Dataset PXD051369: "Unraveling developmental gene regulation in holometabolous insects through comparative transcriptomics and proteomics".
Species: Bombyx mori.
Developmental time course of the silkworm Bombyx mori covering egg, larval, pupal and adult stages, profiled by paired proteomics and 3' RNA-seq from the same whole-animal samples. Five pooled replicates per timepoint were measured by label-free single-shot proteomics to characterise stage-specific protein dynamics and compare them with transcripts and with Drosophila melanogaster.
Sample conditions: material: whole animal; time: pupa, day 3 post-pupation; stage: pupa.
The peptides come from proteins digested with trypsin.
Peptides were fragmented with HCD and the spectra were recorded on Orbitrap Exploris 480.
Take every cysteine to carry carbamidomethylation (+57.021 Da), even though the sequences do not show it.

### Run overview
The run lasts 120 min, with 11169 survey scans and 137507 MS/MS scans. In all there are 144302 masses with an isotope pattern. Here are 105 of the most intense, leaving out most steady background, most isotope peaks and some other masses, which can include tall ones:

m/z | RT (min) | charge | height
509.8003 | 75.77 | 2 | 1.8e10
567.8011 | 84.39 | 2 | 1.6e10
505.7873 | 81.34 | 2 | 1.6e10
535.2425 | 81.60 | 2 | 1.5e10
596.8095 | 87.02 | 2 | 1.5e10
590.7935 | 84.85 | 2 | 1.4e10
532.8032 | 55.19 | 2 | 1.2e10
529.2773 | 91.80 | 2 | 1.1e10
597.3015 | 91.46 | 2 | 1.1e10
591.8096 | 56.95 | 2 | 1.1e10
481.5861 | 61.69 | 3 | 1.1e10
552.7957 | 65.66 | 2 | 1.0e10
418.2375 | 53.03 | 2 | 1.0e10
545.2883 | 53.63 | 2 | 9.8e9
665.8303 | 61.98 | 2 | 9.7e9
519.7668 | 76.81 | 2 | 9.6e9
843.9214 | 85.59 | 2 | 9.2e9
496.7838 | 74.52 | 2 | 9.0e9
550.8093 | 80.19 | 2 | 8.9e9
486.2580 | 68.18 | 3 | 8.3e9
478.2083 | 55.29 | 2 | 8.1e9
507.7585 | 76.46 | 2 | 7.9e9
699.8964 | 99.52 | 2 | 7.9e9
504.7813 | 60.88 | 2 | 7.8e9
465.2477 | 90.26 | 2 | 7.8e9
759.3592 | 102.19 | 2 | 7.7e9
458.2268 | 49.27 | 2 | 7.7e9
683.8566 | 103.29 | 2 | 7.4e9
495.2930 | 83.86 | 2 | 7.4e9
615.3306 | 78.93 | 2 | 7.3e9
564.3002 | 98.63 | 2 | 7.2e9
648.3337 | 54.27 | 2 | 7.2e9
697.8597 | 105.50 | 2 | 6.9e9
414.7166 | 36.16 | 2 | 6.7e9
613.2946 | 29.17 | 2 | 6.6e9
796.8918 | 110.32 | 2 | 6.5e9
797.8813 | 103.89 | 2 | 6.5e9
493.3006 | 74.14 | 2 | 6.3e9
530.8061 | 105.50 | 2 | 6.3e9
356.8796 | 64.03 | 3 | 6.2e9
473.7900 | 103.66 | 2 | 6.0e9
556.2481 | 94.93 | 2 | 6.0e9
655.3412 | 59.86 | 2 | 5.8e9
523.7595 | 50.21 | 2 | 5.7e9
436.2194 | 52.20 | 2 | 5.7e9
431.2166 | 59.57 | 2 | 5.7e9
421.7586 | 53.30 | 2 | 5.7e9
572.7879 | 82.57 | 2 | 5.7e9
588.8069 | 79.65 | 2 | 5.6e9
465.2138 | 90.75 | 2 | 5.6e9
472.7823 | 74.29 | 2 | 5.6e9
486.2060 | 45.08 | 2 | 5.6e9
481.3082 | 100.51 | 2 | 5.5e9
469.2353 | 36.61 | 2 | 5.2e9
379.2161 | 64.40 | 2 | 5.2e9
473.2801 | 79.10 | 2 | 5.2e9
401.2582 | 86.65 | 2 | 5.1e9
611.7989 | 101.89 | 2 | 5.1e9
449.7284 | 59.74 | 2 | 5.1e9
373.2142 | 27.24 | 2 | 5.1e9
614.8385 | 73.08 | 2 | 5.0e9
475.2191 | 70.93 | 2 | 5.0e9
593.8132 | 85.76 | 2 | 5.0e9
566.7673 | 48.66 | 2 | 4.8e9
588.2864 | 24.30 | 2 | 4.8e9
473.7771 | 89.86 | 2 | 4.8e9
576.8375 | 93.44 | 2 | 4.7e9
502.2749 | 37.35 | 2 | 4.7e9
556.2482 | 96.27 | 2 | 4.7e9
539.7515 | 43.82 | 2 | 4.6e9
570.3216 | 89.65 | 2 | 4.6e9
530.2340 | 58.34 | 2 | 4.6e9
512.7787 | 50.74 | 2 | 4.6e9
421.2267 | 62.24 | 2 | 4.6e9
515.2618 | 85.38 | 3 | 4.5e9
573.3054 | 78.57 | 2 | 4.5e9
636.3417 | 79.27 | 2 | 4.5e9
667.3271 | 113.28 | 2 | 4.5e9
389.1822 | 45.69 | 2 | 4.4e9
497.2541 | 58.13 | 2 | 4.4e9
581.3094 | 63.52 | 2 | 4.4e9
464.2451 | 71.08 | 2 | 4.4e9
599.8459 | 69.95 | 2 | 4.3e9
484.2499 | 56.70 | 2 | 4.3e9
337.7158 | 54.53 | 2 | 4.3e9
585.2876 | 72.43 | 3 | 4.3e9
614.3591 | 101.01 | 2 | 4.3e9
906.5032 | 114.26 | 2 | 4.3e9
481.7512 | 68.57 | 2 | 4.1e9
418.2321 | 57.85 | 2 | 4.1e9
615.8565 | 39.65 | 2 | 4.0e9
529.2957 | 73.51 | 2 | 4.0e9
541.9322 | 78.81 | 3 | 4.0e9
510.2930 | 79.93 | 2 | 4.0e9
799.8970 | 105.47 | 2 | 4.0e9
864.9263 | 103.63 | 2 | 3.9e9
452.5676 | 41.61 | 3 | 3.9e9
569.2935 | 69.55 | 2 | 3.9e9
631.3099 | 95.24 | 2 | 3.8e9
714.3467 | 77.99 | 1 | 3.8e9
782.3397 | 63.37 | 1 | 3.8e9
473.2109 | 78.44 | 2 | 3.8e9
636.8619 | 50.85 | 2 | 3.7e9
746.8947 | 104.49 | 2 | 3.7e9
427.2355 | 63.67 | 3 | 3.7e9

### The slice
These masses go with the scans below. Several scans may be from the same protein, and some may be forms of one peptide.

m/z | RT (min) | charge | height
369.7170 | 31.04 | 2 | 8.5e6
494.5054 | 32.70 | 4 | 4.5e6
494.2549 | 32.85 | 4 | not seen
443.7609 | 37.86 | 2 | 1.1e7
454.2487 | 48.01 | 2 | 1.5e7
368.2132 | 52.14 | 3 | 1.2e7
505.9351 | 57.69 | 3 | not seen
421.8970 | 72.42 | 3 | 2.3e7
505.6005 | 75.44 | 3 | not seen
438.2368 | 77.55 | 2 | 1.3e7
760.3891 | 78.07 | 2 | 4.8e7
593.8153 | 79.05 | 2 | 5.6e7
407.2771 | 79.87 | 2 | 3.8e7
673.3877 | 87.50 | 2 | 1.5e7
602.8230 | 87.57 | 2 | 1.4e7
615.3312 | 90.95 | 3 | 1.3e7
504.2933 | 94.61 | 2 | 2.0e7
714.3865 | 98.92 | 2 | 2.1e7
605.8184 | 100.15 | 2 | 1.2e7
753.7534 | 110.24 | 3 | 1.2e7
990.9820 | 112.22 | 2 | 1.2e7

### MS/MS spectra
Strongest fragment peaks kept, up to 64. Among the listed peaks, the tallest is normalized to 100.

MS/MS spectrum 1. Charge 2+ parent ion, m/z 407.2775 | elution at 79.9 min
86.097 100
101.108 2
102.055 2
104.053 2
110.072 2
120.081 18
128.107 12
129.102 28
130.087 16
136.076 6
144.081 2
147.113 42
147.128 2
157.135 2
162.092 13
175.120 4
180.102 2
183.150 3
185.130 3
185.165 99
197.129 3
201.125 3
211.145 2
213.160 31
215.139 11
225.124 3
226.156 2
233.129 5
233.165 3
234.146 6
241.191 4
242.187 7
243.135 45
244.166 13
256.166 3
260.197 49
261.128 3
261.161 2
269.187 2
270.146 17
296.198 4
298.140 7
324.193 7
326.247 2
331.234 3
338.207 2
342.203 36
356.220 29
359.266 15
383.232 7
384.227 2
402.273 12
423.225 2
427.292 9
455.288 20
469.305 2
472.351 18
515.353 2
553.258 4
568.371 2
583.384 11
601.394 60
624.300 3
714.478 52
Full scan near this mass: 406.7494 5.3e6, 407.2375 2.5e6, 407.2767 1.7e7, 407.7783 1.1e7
Likeliest peptide: VLELVIK (confidence 0.95)
Identified fragments: 86.097 is immonium L/I, 101.108 is immonium K, 102.055 is immonium E, 129.102 is y1-H2O, 130.087 is y1-NH3, 147.113 is y1, 185.165 is a2, 213.160 is b2, 215.139 is LE-CO internal, 225.124 is LE-H2O internal, 242.187 is y2-H2O, 243.135 is LE internal, 260.197 is y2, 324.193 is b3-H2O, 326.247 is LVI internal, 338.207 is LEL-H2O internal, 342.203 is b3, 356.220 is LEL internal, 359.266 is y3, 427.292 is a4, 455.288 is b4, 472.351 is y4, 583.384 is y5-H2O, 601.394 is y5, 714.478 is y6

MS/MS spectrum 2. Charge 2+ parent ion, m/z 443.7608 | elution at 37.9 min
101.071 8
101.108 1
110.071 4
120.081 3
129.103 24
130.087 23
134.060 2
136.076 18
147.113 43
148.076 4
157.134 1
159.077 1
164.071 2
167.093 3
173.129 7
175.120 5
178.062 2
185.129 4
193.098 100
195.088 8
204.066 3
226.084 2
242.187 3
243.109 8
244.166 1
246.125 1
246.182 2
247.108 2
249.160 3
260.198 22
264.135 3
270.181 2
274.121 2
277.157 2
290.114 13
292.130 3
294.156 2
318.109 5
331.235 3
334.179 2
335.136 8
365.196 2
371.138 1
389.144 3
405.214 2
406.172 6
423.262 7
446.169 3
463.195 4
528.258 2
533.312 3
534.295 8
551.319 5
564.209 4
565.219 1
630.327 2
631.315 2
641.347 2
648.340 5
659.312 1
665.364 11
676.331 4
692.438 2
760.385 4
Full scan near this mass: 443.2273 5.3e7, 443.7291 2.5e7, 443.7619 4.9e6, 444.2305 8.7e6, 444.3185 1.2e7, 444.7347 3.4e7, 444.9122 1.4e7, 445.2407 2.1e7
Likeliest peptide: GHVAYLVK (confidence 0.99)
Identified fragments: 101.108 is immonium K, 110.071 is immonium H, 129.103 is y1-H2O, 130.087 is y1-NH3, 136.076 is immonium Y, 147.113 is y1, 167.093 is a2, 195.088 is b2, 246.182 is y2, 294.156 is b3, 334.179 is VAY internal, 365.196 is b4, 528.258 is b5, 641.347 is b6, 692.438 is y6

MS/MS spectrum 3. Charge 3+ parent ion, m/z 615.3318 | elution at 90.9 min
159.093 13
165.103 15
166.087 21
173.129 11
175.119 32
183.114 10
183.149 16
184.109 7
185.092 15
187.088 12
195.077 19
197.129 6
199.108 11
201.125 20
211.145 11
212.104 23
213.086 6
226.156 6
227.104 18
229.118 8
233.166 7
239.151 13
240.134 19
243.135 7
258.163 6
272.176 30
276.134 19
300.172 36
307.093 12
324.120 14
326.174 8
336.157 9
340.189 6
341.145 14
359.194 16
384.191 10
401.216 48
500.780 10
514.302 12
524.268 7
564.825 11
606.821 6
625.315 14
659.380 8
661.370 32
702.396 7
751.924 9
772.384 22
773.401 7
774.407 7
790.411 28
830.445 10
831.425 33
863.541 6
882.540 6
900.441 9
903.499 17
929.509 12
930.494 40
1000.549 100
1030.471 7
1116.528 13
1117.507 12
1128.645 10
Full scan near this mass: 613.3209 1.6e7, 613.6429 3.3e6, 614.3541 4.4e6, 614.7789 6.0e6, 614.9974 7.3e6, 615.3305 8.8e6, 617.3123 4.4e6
Likeliest peptide: NPEVFEKPLEFIPER (confidence 0.90)
Identified fragments: 175.119 is y1, 183.149 is PL-CO internal, 184.109 is a2, 195.077 is b2-NH3, 199.108 is PE-CO internal, 201.125 is EV-CO internal, 211.145 is PL internal, 212.104 is b2, 226.156 is KP internal, 227.104 is PE internal, 229.118 is EV internal, 243.135 is LE internal, 324.120 is b3-NH3, 326.174 is PEV internal, 340.189 is PLE internal, 341.145 is b3, 384.191 is y3-NH3, 401.216 is y3, 500.780 is y8²⁺, 514.302 is y4, 564.825 is y9²⁺, 661.370 is y5, 790.411 is y6, 903.499 is y7, 1000.549 is y8, 1128.645 is y9

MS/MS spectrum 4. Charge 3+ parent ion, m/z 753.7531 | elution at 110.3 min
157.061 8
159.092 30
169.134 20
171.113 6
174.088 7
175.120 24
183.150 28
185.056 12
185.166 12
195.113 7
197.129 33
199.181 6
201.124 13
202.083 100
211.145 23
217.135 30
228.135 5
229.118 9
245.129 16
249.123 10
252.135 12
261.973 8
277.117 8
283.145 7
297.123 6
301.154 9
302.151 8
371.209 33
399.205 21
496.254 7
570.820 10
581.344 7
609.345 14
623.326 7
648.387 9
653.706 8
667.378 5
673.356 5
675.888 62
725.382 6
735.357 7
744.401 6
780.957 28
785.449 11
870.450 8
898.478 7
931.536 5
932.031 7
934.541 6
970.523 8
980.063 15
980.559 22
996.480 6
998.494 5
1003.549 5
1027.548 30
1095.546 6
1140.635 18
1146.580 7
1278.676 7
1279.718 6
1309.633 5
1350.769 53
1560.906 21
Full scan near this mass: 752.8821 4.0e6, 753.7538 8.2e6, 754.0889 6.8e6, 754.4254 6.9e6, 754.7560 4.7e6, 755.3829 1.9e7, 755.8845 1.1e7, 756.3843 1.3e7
Likeliest peptide: SNVPGPFPLPIIGNAHQFVVR (confidence 0.99)
Identified fragments: 169.134 is VP-CO internal, 171.113 is IG internal, 174.088 is a2, 175.120 is y1, 183.150 is PL-CO internal, 185.056 is b2-NH3, 197.129 is VP internal, 202.083 is b2, 211.145 is PL internal, 217.135 is PF-CO internal, 245.129 is PF internal, 252.135 is PGP internal, 301.154 is b3, 302.151 is GPF internal, 399.205 is PGPF internal, 496.254 is PGPFP internal, 570.820 is y10²⁺, 609.345 is PGPFPL internal, 648.387 is y5, 653.706 is y18³⁺, 667.378 is y12-NH3²⁺, 675.888 is y12²⁺, 780.957 is y14²⁺, 785.449 is y6, 931.536 is y17²⁺, 932.031 is y17²⁺ iso1, 970.523 is y8, 980.063 is y18²⁺, 980.559 is y18²⁺ iso1, 1027.548 is y9, 1140.635 is y10, 1350.769 is y12, 1560.906 is y14

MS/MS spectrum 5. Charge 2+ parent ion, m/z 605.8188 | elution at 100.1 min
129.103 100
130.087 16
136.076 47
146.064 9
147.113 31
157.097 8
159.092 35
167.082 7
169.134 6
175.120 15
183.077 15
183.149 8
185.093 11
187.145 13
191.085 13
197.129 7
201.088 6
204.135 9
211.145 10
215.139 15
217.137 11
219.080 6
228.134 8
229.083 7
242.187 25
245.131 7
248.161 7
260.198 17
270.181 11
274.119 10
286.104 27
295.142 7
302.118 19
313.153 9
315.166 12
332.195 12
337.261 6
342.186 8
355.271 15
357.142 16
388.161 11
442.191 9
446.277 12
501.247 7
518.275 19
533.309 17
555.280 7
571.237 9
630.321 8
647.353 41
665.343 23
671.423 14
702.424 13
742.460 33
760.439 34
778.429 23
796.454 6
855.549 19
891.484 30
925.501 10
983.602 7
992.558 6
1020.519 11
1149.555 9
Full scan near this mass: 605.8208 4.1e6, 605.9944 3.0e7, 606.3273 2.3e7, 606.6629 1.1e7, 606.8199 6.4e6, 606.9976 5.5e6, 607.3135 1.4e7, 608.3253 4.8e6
Likeliest peptide: MSTLLFWQGK (confidence 0.99)
Identified fragments: 129.103 is y1-H2O, 130.087 is y1-NH3, 147.113 is y1, 159.092 is immonium W, 191.085 is a2, 204.135 is y2, 219.080 is b2, 302.118 is b3-H2O, 315.166 is y3-NH3, 332.195 is y3, 501.247 is y4-NH3, 518.275 is y4, 665.343 is y5, 778.429 is y6, 992.558 is y8
Likely interfering peptide: LKLPSQEEMLNSWLK, charge 3, m/z 605.99; its peaks: 242.187 is b2, 260.198 is y2, 355.271 is b3, 446.277 is y3, 533.309 is y4, 647.353 is y5, 760.439 is y6, 891.484 is y7, 925.501 is b8, 1020.519 is y8

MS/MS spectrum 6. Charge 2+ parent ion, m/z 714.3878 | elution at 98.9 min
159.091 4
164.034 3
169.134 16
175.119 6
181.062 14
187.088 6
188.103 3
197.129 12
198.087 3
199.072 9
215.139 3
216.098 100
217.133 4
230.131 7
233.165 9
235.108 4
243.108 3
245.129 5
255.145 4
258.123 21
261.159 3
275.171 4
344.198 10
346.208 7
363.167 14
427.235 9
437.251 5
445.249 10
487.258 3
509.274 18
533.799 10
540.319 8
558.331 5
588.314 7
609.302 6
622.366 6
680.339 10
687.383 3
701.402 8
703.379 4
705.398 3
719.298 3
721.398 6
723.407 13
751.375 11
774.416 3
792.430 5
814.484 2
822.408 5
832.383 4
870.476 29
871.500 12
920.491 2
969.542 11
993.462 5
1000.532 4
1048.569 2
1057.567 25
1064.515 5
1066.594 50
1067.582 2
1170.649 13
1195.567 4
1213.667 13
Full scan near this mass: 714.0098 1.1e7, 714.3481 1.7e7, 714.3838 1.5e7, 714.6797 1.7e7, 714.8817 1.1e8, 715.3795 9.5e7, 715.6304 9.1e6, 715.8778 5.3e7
Likeliest peptide: AWLGEGLLTASGPR (confidence 0.99)
Identified fragments: 159.091 is immonium W, 175.119 is y1, 230.131 is a2, 255.145 is y2-NH3, 258.123 is b2, 487.258 is y5, 588.314 is y6, 701.402 is y7, 814.484 is y8, 871.500 is y9, 1000.532 is y10, 1057.567 is y11, 1170.649 is y12
Likely interfering peptide: SQFPVFTIYAQK, charge 2, m/z 714.89; its peaks: 216.098 is b2, 275.171 is y2, 346.208 is y3, 363.167 is b3, 509.274 is y4, 723.407 is y6, 870.476 is y7, 920.491 is b8, 969.542 is y8, 1066.594 is y9, 1213.667 is y10

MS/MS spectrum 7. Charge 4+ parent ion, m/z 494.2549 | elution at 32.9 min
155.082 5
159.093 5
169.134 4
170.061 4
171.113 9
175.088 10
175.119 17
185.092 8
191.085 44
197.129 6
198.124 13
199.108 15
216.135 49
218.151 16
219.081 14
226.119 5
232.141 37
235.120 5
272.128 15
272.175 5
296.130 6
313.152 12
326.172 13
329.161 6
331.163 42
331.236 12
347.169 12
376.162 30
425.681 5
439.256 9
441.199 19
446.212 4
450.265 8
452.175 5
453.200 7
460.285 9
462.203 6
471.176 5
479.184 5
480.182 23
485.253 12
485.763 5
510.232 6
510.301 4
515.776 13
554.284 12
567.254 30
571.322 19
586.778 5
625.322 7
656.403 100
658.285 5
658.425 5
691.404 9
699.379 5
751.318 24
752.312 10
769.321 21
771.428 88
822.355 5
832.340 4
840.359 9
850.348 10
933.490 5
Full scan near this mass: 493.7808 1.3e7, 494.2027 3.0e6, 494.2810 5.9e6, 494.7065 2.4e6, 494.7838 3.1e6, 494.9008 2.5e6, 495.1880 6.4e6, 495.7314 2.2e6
Likeliest peptide: QTPPHNPATPPHQPTTPR (confidence 0.90)
Identified fragments: 175.119 is y1, 272.175 is y2, 329.161 is b6-H2O²⁺, 515.776 is y9²⁺, 571.322 is y5, 699.379 is y6, 933.490 is y8
Likely interfering peptide: SKDPVEIAK, charge 2, m/z 493.78; its peaks: 216.135 is b2, 218.151 is y2, 331.163 is b3, 331.236 is y3, 656.403 is y6, 771.428 is y7

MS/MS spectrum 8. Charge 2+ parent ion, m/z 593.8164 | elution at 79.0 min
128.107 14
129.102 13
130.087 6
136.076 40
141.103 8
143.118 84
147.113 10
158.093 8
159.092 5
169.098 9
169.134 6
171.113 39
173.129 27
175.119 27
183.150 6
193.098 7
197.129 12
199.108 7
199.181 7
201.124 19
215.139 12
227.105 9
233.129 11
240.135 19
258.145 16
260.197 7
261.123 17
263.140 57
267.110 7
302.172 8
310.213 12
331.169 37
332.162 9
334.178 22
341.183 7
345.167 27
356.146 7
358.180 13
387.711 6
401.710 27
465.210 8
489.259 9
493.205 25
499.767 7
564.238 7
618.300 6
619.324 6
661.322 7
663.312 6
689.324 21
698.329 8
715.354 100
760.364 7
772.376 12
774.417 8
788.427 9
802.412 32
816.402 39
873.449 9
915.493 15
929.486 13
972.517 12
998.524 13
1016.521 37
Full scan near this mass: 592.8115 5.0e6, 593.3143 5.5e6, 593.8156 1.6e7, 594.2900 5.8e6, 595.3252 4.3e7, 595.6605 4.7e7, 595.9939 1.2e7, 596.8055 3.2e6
Likeliest peptide: GISLTPEQWR (confidence 0.99)
Identified fragments: 143.118 is a2, 158.093 is y1-NH3, 159.092 is immonium W, 171.113 is b2, 175.119 is y1, 240.135 is b3-H2O, 258.145 is b3, 302.172 is SLT internal, 358.180 is y5²⁺, 489.259 is y3, 618.300 is y4, 698.329 is y5-NH3, 715.354 is y5, 816.402 is y6, 929.486 is y7, 1016.521 is y8

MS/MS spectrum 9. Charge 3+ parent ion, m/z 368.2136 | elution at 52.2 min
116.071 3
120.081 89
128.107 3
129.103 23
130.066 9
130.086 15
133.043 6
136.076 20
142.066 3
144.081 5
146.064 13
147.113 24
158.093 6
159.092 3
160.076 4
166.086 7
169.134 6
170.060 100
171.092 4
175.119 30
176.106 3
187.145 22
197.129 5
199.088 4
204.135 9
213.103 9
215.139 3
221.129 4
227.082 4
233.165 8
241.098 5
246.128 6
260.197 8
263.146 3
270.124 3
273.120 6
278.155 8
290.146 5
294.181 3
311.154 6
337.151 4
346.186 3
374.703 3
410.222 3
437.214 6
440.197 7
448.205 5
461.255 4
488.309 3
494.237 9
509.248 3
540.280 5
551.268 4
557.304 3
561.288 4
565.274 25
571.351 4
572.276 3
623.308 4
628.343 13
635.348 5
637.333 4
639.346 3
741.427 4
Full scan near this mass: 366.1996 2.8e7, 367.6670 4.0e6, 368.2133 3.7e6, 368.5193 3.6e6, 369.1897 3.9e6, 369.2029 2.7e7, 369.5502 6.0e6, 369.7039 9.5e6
Likeliest peptide: LFTIASHSVK (confidence 0.65); else something else (confidence 0.35)
Identified fragments: 120.081 is immonium F, 129.103 is y1-H2O, 130.086 is y1-NH3, 147.113 is y1, 233.165 is a2, 540.280 is y5-NH3, 557.304 is y5, 628.343 is y6, 741.427 is y7

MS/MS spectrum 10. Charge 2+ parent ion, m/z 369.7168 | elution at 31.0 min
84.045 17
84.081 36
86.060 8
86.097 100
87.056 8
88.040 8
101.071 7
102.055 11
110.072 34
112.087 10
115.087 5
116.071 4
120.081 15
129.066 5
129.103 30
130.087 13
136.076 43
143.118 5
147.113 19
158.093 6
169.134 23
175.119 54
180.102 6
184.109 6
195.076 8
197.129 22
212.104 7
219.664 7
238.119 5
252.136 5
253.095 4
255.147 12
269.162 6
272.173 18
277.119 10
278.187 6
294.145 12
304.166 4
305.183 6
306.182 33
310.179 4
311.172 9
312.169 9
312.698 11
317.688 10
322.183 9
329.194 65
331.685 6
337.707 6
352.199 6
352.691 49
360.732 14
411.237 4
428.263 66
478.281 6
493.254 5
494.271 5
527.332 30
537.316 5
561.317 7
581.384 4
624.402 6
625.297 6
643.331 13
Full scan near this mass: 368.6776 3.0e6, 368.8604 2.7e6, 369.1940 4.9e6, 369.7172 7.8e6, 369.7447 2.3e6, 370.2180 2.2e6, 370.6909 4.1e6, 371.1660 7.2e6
Likeliest peptide: NPVVGPR (confidence 0.95)
Identified fragments: 87.056 is a1, 112.087 is immonium R-NH3, 158.093 is y1-NH3, 175.119 is y1, 184.109 is a2, 195.076 is b2-NH3, 212.104 is b2, 255.147 is y2-NH3, 272.173 is y2, 294.145 is b3-NH3, 311.172 is b3, 312.169 is y3-NH3, 312.698 is y6²⁺, 329.194 is y3, 411.237 is y4-NH3, 428.263 is y4, 527.332 is y5

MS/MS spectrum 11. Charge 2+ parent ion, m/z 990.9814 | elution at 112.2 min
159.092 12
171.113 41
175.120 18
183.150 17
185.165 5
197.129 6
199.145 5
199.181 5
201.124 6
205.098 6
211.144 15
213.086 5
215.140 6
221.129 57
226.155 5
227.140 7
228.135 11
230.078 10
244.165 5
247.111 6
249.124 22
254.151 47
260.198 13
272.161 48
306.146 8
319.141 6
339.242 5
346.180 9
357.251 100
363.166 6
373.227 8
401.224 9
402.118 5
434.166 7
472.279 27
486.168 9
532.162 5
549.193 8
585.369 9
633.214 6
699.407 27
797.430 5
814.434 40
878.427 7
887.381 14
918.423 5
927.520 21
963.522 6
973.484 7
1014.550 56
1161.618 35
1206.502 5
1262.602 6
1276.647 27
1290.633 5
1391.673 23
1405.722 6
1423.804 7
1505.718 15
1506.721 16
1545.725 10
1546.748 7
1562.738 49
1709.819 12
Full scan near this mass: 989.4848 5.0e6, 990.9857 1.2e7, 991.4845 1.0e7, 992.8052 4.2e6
Likeliest peptide: GITFGNDDFSIDNLDPLK (confidence 0.99)
Identified fragments: 171.113 is b2, 183.150 is PL-CO internal, 197.129 is IT-H2O internal, 201.124 is SI internal, 205.098 is FG internal, 211.144 is PL internal, 213.086 is DP internal, 215.140 is IT internal, 221.129 is TF-CO internal, 228.135 is NL internal, 230.078 is ND internal, 244.165 is a3, 249.124 is TF internal, 254.151 is b3-H2O, 260.198 is y2, 272.161 is b3, 306.146 is TFG internal, 319.141 is FGN internal, 339.242 is y3-H2O, 357.251 is y3, 401.224 is b4-H2O, 434.166 is FGND internal, 472.279 is y4, 585.369 is y5, 699.407 is y6, 814.434 is y7, 927.520 is y8, 1014.550 is y9, 1161.618 is y10, 1276.647 is y11, 1391.673 is y12, 1505.718 is y13, 1506.721 is y13 iso1, 1545.725 is y14-NH3, 1562.738 is y14, 1709.819 is y15

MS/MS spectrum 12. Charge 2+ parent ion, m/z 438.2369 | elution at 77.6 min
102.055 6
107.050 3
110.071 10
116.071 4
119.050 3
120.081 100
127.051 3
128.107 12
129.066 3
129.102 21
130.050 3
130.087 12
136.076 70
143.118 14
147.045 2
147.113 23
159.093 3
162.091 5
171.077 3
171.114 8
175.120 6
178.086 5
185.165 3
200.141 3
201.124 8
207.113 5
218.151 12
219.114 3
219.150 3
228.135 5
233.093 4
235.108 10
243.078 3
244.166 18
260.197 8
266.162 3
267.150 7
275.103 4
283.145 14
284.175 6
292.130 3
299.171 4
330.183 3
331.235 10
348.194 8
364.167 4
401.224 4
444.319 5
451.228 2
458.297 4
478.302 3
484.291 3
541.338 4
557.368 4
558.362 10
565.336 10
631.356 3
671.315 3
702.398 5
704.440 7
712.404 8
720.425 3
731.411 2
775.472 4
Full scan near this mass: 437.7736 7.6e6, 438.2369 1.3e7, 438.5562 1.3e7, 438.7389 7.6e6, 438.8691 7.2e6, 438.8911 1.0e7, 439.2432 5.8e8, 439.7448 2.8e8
Likeliest peptide: YFSFIAK (confidence 0.98)
Identified fragments: 120.081 is immonium F, 129.102 is y1-H2O, 130.087 is y1-NH3, 136.076 is immonium Y, 147.113 is y1, 200.141 is y2-H2O, 201.124 is y2-NH3, 207.113 is FS-CO internal, 218.151 is y2, 235.108 is FS internal, 283.145 is a2, 331.235 is y3, 348.194 is y6-NH3²⁺, 478.302 is y4, 565.336 is y5, 712.404 is y6

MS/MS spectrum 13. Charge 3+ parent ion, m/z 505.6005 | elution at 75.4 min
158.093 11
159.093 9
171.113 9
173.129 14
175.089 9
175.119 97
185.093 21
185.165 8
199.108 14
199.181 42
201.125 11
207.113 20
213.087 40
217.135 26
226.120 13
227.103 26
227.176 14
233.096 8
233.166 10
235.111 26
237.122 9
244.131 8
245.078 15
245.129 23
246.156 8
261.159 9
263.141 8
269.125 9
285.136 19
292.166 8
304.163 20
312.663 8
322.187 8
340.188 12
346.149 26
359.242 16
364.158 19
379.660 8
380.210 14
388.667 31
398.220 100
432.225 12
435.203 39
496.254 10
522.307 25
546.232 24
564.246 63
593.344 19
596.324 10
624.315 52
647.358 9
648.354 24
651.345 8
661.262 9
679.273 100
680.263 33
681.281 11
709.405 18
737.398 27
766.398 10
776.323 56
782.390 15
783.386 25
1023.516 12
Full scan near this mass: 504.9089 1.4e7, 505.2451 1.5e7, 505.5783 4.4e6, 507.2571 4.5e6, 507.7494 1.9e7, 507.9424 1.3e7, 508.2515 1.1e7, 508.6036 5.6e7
Likeliest peptide: VTYKDDLSAYLAR (confidence 0.99)
Identified fragments: 158.093 is y1-NH3, 173.129 is a2, 175.119 is y1, 201.125 is b2, 246.156 is y2, 304.163 is b5²⁺, 359.242 is y3, 522.307 is y4, 593.344 is y5, 1023.516 is y9
Likely interfering peptide: LFHPELPDEMER, charge 3, m/z 504.91; its peaks: 261.159 is b2, 398.220 is b3, 435.203 is y3, 564.246 is y4, 624.315 is b5, 679.273 is y5, 737.398 is b6, 776.323 is y6

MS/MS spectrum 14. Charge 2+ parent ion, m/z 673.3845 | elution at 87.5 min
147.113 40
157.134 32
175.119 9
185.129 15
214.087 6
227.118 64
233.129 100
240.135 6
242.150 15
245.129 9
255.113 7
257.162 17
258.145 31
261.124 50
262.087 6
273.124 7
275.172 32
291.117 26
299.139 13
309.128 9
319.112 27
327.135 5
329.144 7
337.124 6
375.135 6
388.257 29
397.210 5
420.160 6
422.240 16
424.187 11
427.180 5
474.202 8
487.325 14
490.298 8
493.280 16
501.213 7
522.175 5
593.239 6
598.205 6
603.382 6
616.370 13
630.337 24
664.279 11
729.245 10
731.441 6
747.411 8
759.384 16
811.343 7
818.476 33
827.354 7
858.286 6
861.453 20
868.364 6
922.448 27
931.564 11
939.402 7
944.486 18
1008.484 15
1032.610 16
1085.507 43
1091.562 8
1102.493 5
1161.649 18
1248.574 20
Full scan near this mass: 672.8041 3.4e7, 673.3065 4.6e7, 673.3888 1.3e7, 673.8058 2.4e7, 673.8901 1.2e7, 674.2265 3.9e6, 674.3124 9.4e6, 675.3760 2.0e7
Likeliest peptide: AIETLSQITTLR (confidence 0.90)
Identified fragments: 157.134 is a2, 175.119 is y1, 185.129 is b2, 397.210 is b4-H2O, 490.298 is y4, 603.382 is y5, 731.441 is y6, 818.476 is y7, 931.564 is y8, 1032.610 is y9, 1161.649 is y10

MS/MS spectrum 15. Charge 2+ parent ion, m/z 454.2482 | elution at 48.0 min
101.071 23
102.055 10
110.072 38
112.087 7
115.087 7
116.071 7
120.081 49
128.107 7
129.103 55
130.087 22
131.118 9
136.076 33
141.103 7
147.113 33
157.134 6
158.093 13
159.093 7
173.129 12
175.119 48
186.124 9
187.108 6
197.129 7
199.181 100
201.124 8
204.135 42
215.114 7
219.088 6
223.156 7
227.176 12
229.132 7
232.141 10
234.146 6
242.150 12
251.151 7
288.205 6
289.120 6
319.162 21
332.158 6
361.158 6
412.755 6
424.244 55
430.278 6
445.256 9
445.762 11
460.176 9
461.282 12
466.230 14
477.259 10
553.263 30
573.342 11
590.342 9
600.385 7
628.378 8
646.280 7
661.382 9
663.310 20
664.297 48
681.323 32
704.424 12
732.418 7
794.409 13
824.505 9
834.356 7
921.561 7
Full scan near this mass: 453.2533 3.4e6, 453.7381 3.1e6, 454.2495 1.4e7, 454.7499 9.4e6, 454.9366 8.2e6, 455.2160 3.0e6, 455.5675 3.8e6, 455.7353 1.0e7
Likeliest peptide: LIQSFDGK (confidence 0.99)
Identified fragments: 101.071 is immonium Q, 120.081 is immonium F, 129.103 is y1-H2O, 130.087 is y1-NH3, 147.113 is y1, 186.124 is y2-H2O, 187.108 is y2-NH3, 199.181 is a2, 204.135 is y2, 227.176 is b2, 242.150 is IQ internal, 319.162 is y3, 332.158 is y6-H2O²⁺, 466.230 is y4, 553.263 is y5, 663.310 is y6-H2O, 664.297 is y6-NH3, 681.323 is y6, 794.409 is y7

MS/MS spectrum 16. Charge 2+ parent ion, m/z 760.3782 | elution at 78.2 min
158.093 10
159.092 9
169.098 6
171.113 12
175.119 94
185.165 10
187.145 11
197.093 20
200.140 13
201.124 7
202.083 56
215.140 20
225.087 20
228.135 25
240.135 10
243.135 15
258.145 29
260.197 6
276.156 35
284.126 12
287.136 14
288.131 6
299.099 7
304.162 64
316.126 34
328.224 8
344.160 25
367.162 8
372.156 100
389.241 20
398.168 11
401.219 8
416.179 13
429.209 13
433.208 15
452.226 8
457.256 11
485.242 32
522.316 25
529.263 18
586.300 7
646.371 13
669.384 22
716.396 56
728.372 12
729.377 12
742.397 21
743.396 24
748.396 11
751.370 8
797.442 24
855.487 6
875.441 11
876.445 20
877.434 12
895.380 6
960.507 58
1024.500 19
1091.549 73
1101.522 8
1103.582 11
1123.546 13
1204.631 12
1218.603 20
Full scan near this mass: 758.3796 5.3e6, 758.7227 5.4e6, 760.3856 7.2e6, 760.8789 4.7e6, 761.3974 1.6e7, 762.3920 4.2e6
Likeliest peptide: SNNIMYQFPLHR (confidence 0.99)
Identified fragments: 158.093 is y1-NH3, 175.119 is y1, 202.083 is b2, 288.131 is a3, 299.099 is b3-NH3, 316.126 is b3, 401.219 is a4, 429.209 is b4, 522.316 is y4, 669.384 is y5, 751.370 is p-H2O²⁺, 797.442 is y6, 960.507 is y7, 1091.549 is y8, 1204.631 is y9

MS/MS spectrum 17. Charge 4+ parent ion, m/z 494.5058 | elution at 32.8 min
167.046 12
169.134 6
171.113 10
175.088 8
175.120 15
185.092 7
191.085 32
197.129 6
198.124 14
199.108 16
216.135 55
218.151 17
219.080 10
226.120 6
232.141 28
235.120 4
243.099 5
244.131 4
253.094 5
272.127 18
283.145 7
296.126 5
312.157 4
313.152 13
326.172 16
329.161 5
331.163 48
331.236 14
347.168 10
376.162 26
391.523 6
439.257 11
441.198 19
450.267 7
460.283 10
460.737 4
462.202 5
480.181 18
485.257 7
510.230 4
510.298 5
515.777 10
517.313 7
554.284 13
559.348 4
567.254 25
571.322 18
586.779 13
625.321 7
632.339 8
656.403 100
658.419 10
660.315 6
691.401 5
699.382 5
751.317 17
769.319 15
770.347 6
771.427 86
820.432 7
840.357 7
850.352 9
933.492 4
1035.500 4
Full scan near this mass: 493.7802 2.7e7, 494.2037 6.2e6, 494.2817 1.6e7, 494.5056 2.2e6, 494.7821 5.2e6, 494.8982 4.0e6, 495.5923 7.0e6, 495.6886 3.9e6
Likeliest peptide: QTPPHNPATPPHQPTTPR isolated at M+1 (confidence 0.65); else something else (confidence 0.35)
Identified fragments: 175.120 is y1, 329.161 is b6-H2O²⁺, 515.777 is y9²⁺, 571.322 is y5, 699.382 is y6, 933.492 is y8

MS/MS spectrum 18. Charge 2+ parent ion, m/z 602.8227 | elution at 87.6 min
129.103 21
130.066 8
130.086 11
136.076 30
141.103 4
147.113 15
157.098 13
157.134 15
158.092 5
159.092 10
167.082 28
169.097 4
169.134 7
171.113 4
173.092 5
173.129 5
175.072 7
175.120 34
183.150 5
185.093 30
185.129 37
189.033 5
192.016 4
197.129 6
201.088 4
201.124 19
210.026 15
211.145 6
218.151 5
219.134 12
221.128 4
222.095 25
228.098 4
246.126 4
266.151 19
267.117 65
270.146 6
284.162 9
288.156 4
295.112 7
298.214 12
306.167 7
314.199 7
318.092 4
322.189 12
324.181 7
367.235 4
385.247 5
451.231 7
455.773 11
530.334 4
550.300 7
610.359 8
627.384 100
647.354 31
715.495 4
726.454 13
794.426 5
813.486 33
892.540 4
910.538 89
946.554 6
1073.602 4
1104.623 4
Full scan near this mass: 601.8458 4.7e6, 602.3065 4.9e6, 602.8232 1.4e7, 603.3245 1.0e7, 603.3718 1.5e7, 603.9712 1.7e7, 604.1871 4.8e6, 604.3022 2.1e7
Likeliest peptide: MYPSVPLIER (confidence 0.99)
Identified fragments: 136.076 is immonium Y, 157.098 is PS-CO internal, 158.092 is y1-NH3, 167.082 is PS-H2O internal, 169.134 is VP-CO internal, 175.120 is y1, 183.150 is PL-CO internal, 185.093 is PS internal, 197.129 is VP internal, 211.145 is PL internal, 266.151 is PSV-H2O internal, 267.117 is a2, 284.162 is PSV internal, 295.112 is b2, 314.199 is y5²⁺, 455.773 is y8²⁺, 530.334 is y4, 610.359 is y5-NH3, 627.384 is y5, 726.454 is y6, 813.486 is y7, 910.538 is y8, 1073.602 is y9

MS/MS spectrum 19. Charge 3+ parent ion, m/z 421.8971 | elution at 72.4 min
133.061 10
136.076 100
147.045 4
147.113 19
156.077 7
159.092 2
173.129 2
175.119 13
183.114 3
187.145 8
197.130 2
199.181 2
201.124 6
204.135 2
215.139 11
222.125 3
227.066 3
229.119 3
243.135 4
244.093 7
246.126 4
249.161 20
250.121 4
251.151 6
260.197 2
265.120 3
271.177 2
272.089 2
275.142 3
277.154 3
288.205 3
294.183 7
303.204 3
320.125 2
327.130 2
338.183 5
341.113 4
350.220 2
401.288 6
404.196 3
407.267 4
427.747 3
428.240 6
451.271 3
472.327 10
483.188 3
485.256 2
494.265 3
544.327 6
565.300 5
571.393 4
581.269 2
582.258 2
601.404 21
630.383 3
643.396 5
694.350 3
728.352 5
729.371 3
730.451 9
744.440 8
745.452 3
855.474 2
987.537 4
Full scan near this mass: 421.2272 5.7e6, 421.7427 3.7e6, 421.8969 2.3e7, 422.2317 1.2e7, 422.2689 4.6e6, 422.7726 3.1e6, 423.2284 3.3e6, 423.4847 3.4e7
Likeliest peptide: YLDQTVHLFK (confidence 0.99)
Identified fragments: 136.076 is immonium Y, 147.113 is y1, 173.129 is TV-CO internal, 183.114 is TV-H2O internal, 201.124 is TV internal, 204.135 is y3²⁺, 229.119 is LD internal, 244.093 is DQ internal, 249.161 is a2, 251.151 is HL internal, 277.154 is b2, 294.183 is y2, 338.183 is TVH internal, 350.220 is VHL internal, 407.267 is y3, 427.747 is y7-H2O²⁺, 428.240 is y7-NH3²⁺, 451.271 is TVHL internal, 485.256 is y8-H2O²⁺, 494.265 is y8²⁺, 544.327 is y4, 643.396 is y5, 744.440 is y6, 855.474 is y7-NH3, 987.537 is y8

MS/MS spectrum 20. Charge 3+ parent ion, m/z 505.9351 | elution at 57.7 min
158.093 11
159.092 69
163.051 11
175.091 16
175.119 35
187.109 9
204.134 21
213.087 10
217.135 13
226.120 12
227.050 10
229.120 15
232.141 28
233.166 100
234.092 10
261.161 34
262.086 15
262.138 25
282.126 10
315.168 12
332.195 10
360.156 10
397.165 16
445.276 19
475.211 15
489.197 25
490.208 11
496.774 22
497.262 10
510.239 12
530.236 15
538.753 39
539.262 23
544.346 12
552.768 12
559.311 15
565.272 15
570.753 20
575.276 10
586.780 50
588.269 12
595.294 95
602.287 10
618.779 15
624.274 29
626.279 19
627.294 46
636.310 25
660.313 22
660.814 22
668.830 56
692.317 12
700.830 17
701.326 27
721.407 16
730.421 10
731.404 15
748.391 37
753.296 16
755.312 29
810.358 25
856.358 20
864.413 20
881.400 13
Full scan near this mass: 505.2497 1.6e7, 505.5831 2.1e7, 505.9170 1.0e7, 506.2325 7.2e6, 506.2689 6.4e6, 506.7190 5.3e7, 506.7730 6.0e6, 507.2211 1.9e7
Likeliest peptide: TNDKEPTWVLQGK (confidence 0.90)
Identified fragments: 159.092 is immonium W, 187.109 is y2-NH3, 204.134 is y2, 315.168 is y3-NH3, 332.195 is y3, 445.276 is y4, 544.346 is y5, 588.269 is b5, 730.421 is y6

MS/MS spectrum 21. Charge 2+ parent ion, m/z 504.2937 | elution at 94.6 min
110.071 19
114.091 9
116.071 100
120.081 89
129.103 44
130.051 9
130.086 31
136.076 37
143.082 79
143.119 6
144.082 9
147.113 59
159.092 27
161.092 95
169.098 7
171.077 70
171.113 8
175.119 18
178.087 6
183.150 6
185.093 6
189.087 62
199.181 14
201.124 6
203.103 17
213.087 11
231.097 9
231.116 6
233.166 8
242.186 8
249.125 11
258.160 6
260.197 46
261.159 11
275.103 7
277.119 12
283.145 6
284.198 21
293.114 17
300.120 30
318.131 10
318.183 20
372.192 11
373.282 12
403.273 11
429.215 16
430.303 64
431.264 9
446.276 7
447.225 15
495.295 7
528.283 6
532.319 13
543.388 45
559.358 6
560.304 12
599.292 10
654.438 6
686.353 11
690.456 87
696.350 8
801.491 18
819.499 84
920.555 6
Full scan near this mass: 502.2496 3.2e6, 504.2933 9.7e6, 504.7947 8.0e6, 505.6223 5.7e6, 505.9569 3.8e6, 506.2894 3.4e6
Likeliest peptide: STEFLGLLK (confidence 0.99)
Identified fragments: 120.081 is immonium F, 129.103 is y1-H2O, 130.086 is y1-NH3, 143.119 is LG-CO internal, 147.113 is y1, 161.092 is a2, 171.077 is b2-H2O, 171.113 is LG internal, 189.087 is b2, 203.103 is TE-CO internal, 213.087 is TE-H2O internal, 231.097 is TE internal, 233.166 is FL-CO internal, 242.186 is y2-H2O, 249.125 is EF-CO internal, 260.197 is y2, 261.159 is FL internal, 277.119 is EF internal, 284.198 is LGL internal, 300.120 is b3-H2O, 318.131 is b3, 318.183 is FLG internal, 373.282 is y3, 430.303 is y4, 431.264 is FLGL internal, 447.225 is EFLG internal, 543.388 is y5, 690.456 is y6, 801.491 is y7-H2O, 819.499 is y7, 920.555 is y8

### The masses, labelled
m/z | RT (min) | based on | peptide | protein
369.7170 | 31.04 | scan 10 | NPVVGPR | PID domain-containing protein (A0A8R2C9H4)
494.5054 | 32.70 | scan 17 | QTPPHNPATPPHQPTTPR isolated at M+1 (uncertain) | PID domain-containing protein (A0A8R2C9H4), if the peptide is right
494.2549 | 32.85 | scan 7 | QTPPHNPATPPHQPTTPR | PID domain-containing protein (A0A8R2C9H4)
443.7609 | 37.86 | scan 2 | GHVAYLVK | PID domain-containing protein (A0A8R2C9H4)
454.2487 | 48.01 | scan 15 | LIQSFDGK | Hsp70-14
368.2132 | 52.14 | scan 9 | LFTIASHSVK (uncertain) | Hsp70-14, if the peptide is right
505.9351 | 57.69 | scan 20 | TNDKEPTWVLQGK | Transcriptional coactivator p15 (PC4) C-terminal domain-containing protein (A0A8R2QW73)
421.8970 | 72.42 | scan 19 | YLDQTVHLFK | Hsp70-14
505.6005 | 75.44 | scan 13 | VTYKDDLSAYLAR | PID domain-containing protein (A0A8R2C9H4)
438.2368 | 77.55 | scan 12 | YFSFIAK | PID domain-containing protein (A0A8R2C9H4)
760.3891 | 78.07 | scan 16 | SNNIMYQFPLHR | PID domain-containing protein (A0A8R2C9H4)
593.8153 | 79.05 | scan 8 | GISLTPEQWR | Transcriptional coactivator p15 (PC4) C-terminal domain-containing protein (A0A8R2QW73)
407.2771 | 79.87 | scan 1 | VLELVIK | CYP4L6
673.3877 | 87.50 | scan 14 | AIETLSQITTLR | CYP4L6
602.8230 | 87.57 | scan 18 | MYPSVPLIER | CYP4L6
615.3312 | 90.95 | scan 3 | NPEVFEKPLEFIPER | CYP4L6
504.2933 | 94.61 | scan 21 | STEFLGLLK | CYP4L6
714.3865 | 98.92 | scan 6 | AWLGEGLLTASGPR | CYP4L6
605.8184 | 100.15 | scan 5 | MSTLLFWQGK | PID domain-containing protein (A0A8R2C9H4)
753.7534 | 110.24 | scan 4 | SNVPGPFPLPIIGNAHQFVVR | CYP4L6
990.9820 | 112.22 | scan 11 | GITFGNDDFSIDNLDPLK | PID domain-containing protein (A0A8R2C9H4)

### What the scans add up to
- Scans 1, 3, 4, 6, 14, 18 and 21: 7 peptides of CYP4L6 (CYP4L6, B1AAB4). These scans cover residues 28-57, 106-119, 199-210, 356-362, 367-376 and 405-419 of its 499 residues.
- Scans 2, 5, 7, 10, 11, 12, 13 and 16: 8 peptides of PID domain-containing protein (100415789, A0A8R2C9H4). These scans cover residues 34-43, 65-72, 131-142, 155-161, 246-258, 342-348, 401-418 and 527-544 of its 546 residues. Scan 17 may belong here too.
- Scans 8 and 20: 2 peptides of Transcriptional coactivator p15 (PC4) C-terminal domain-containing protein (A0A8R2QW73). These scans cover residues 43-55 and 87-96 of its 113 residues.
- Scans 15 and 19: 2 peptides of Heat shock protein 70-14 (Hsp70-14, H9JAM9). These scans cover residues 316-323 and 399-408 of its 473 residues. Scan 9 may belong here too.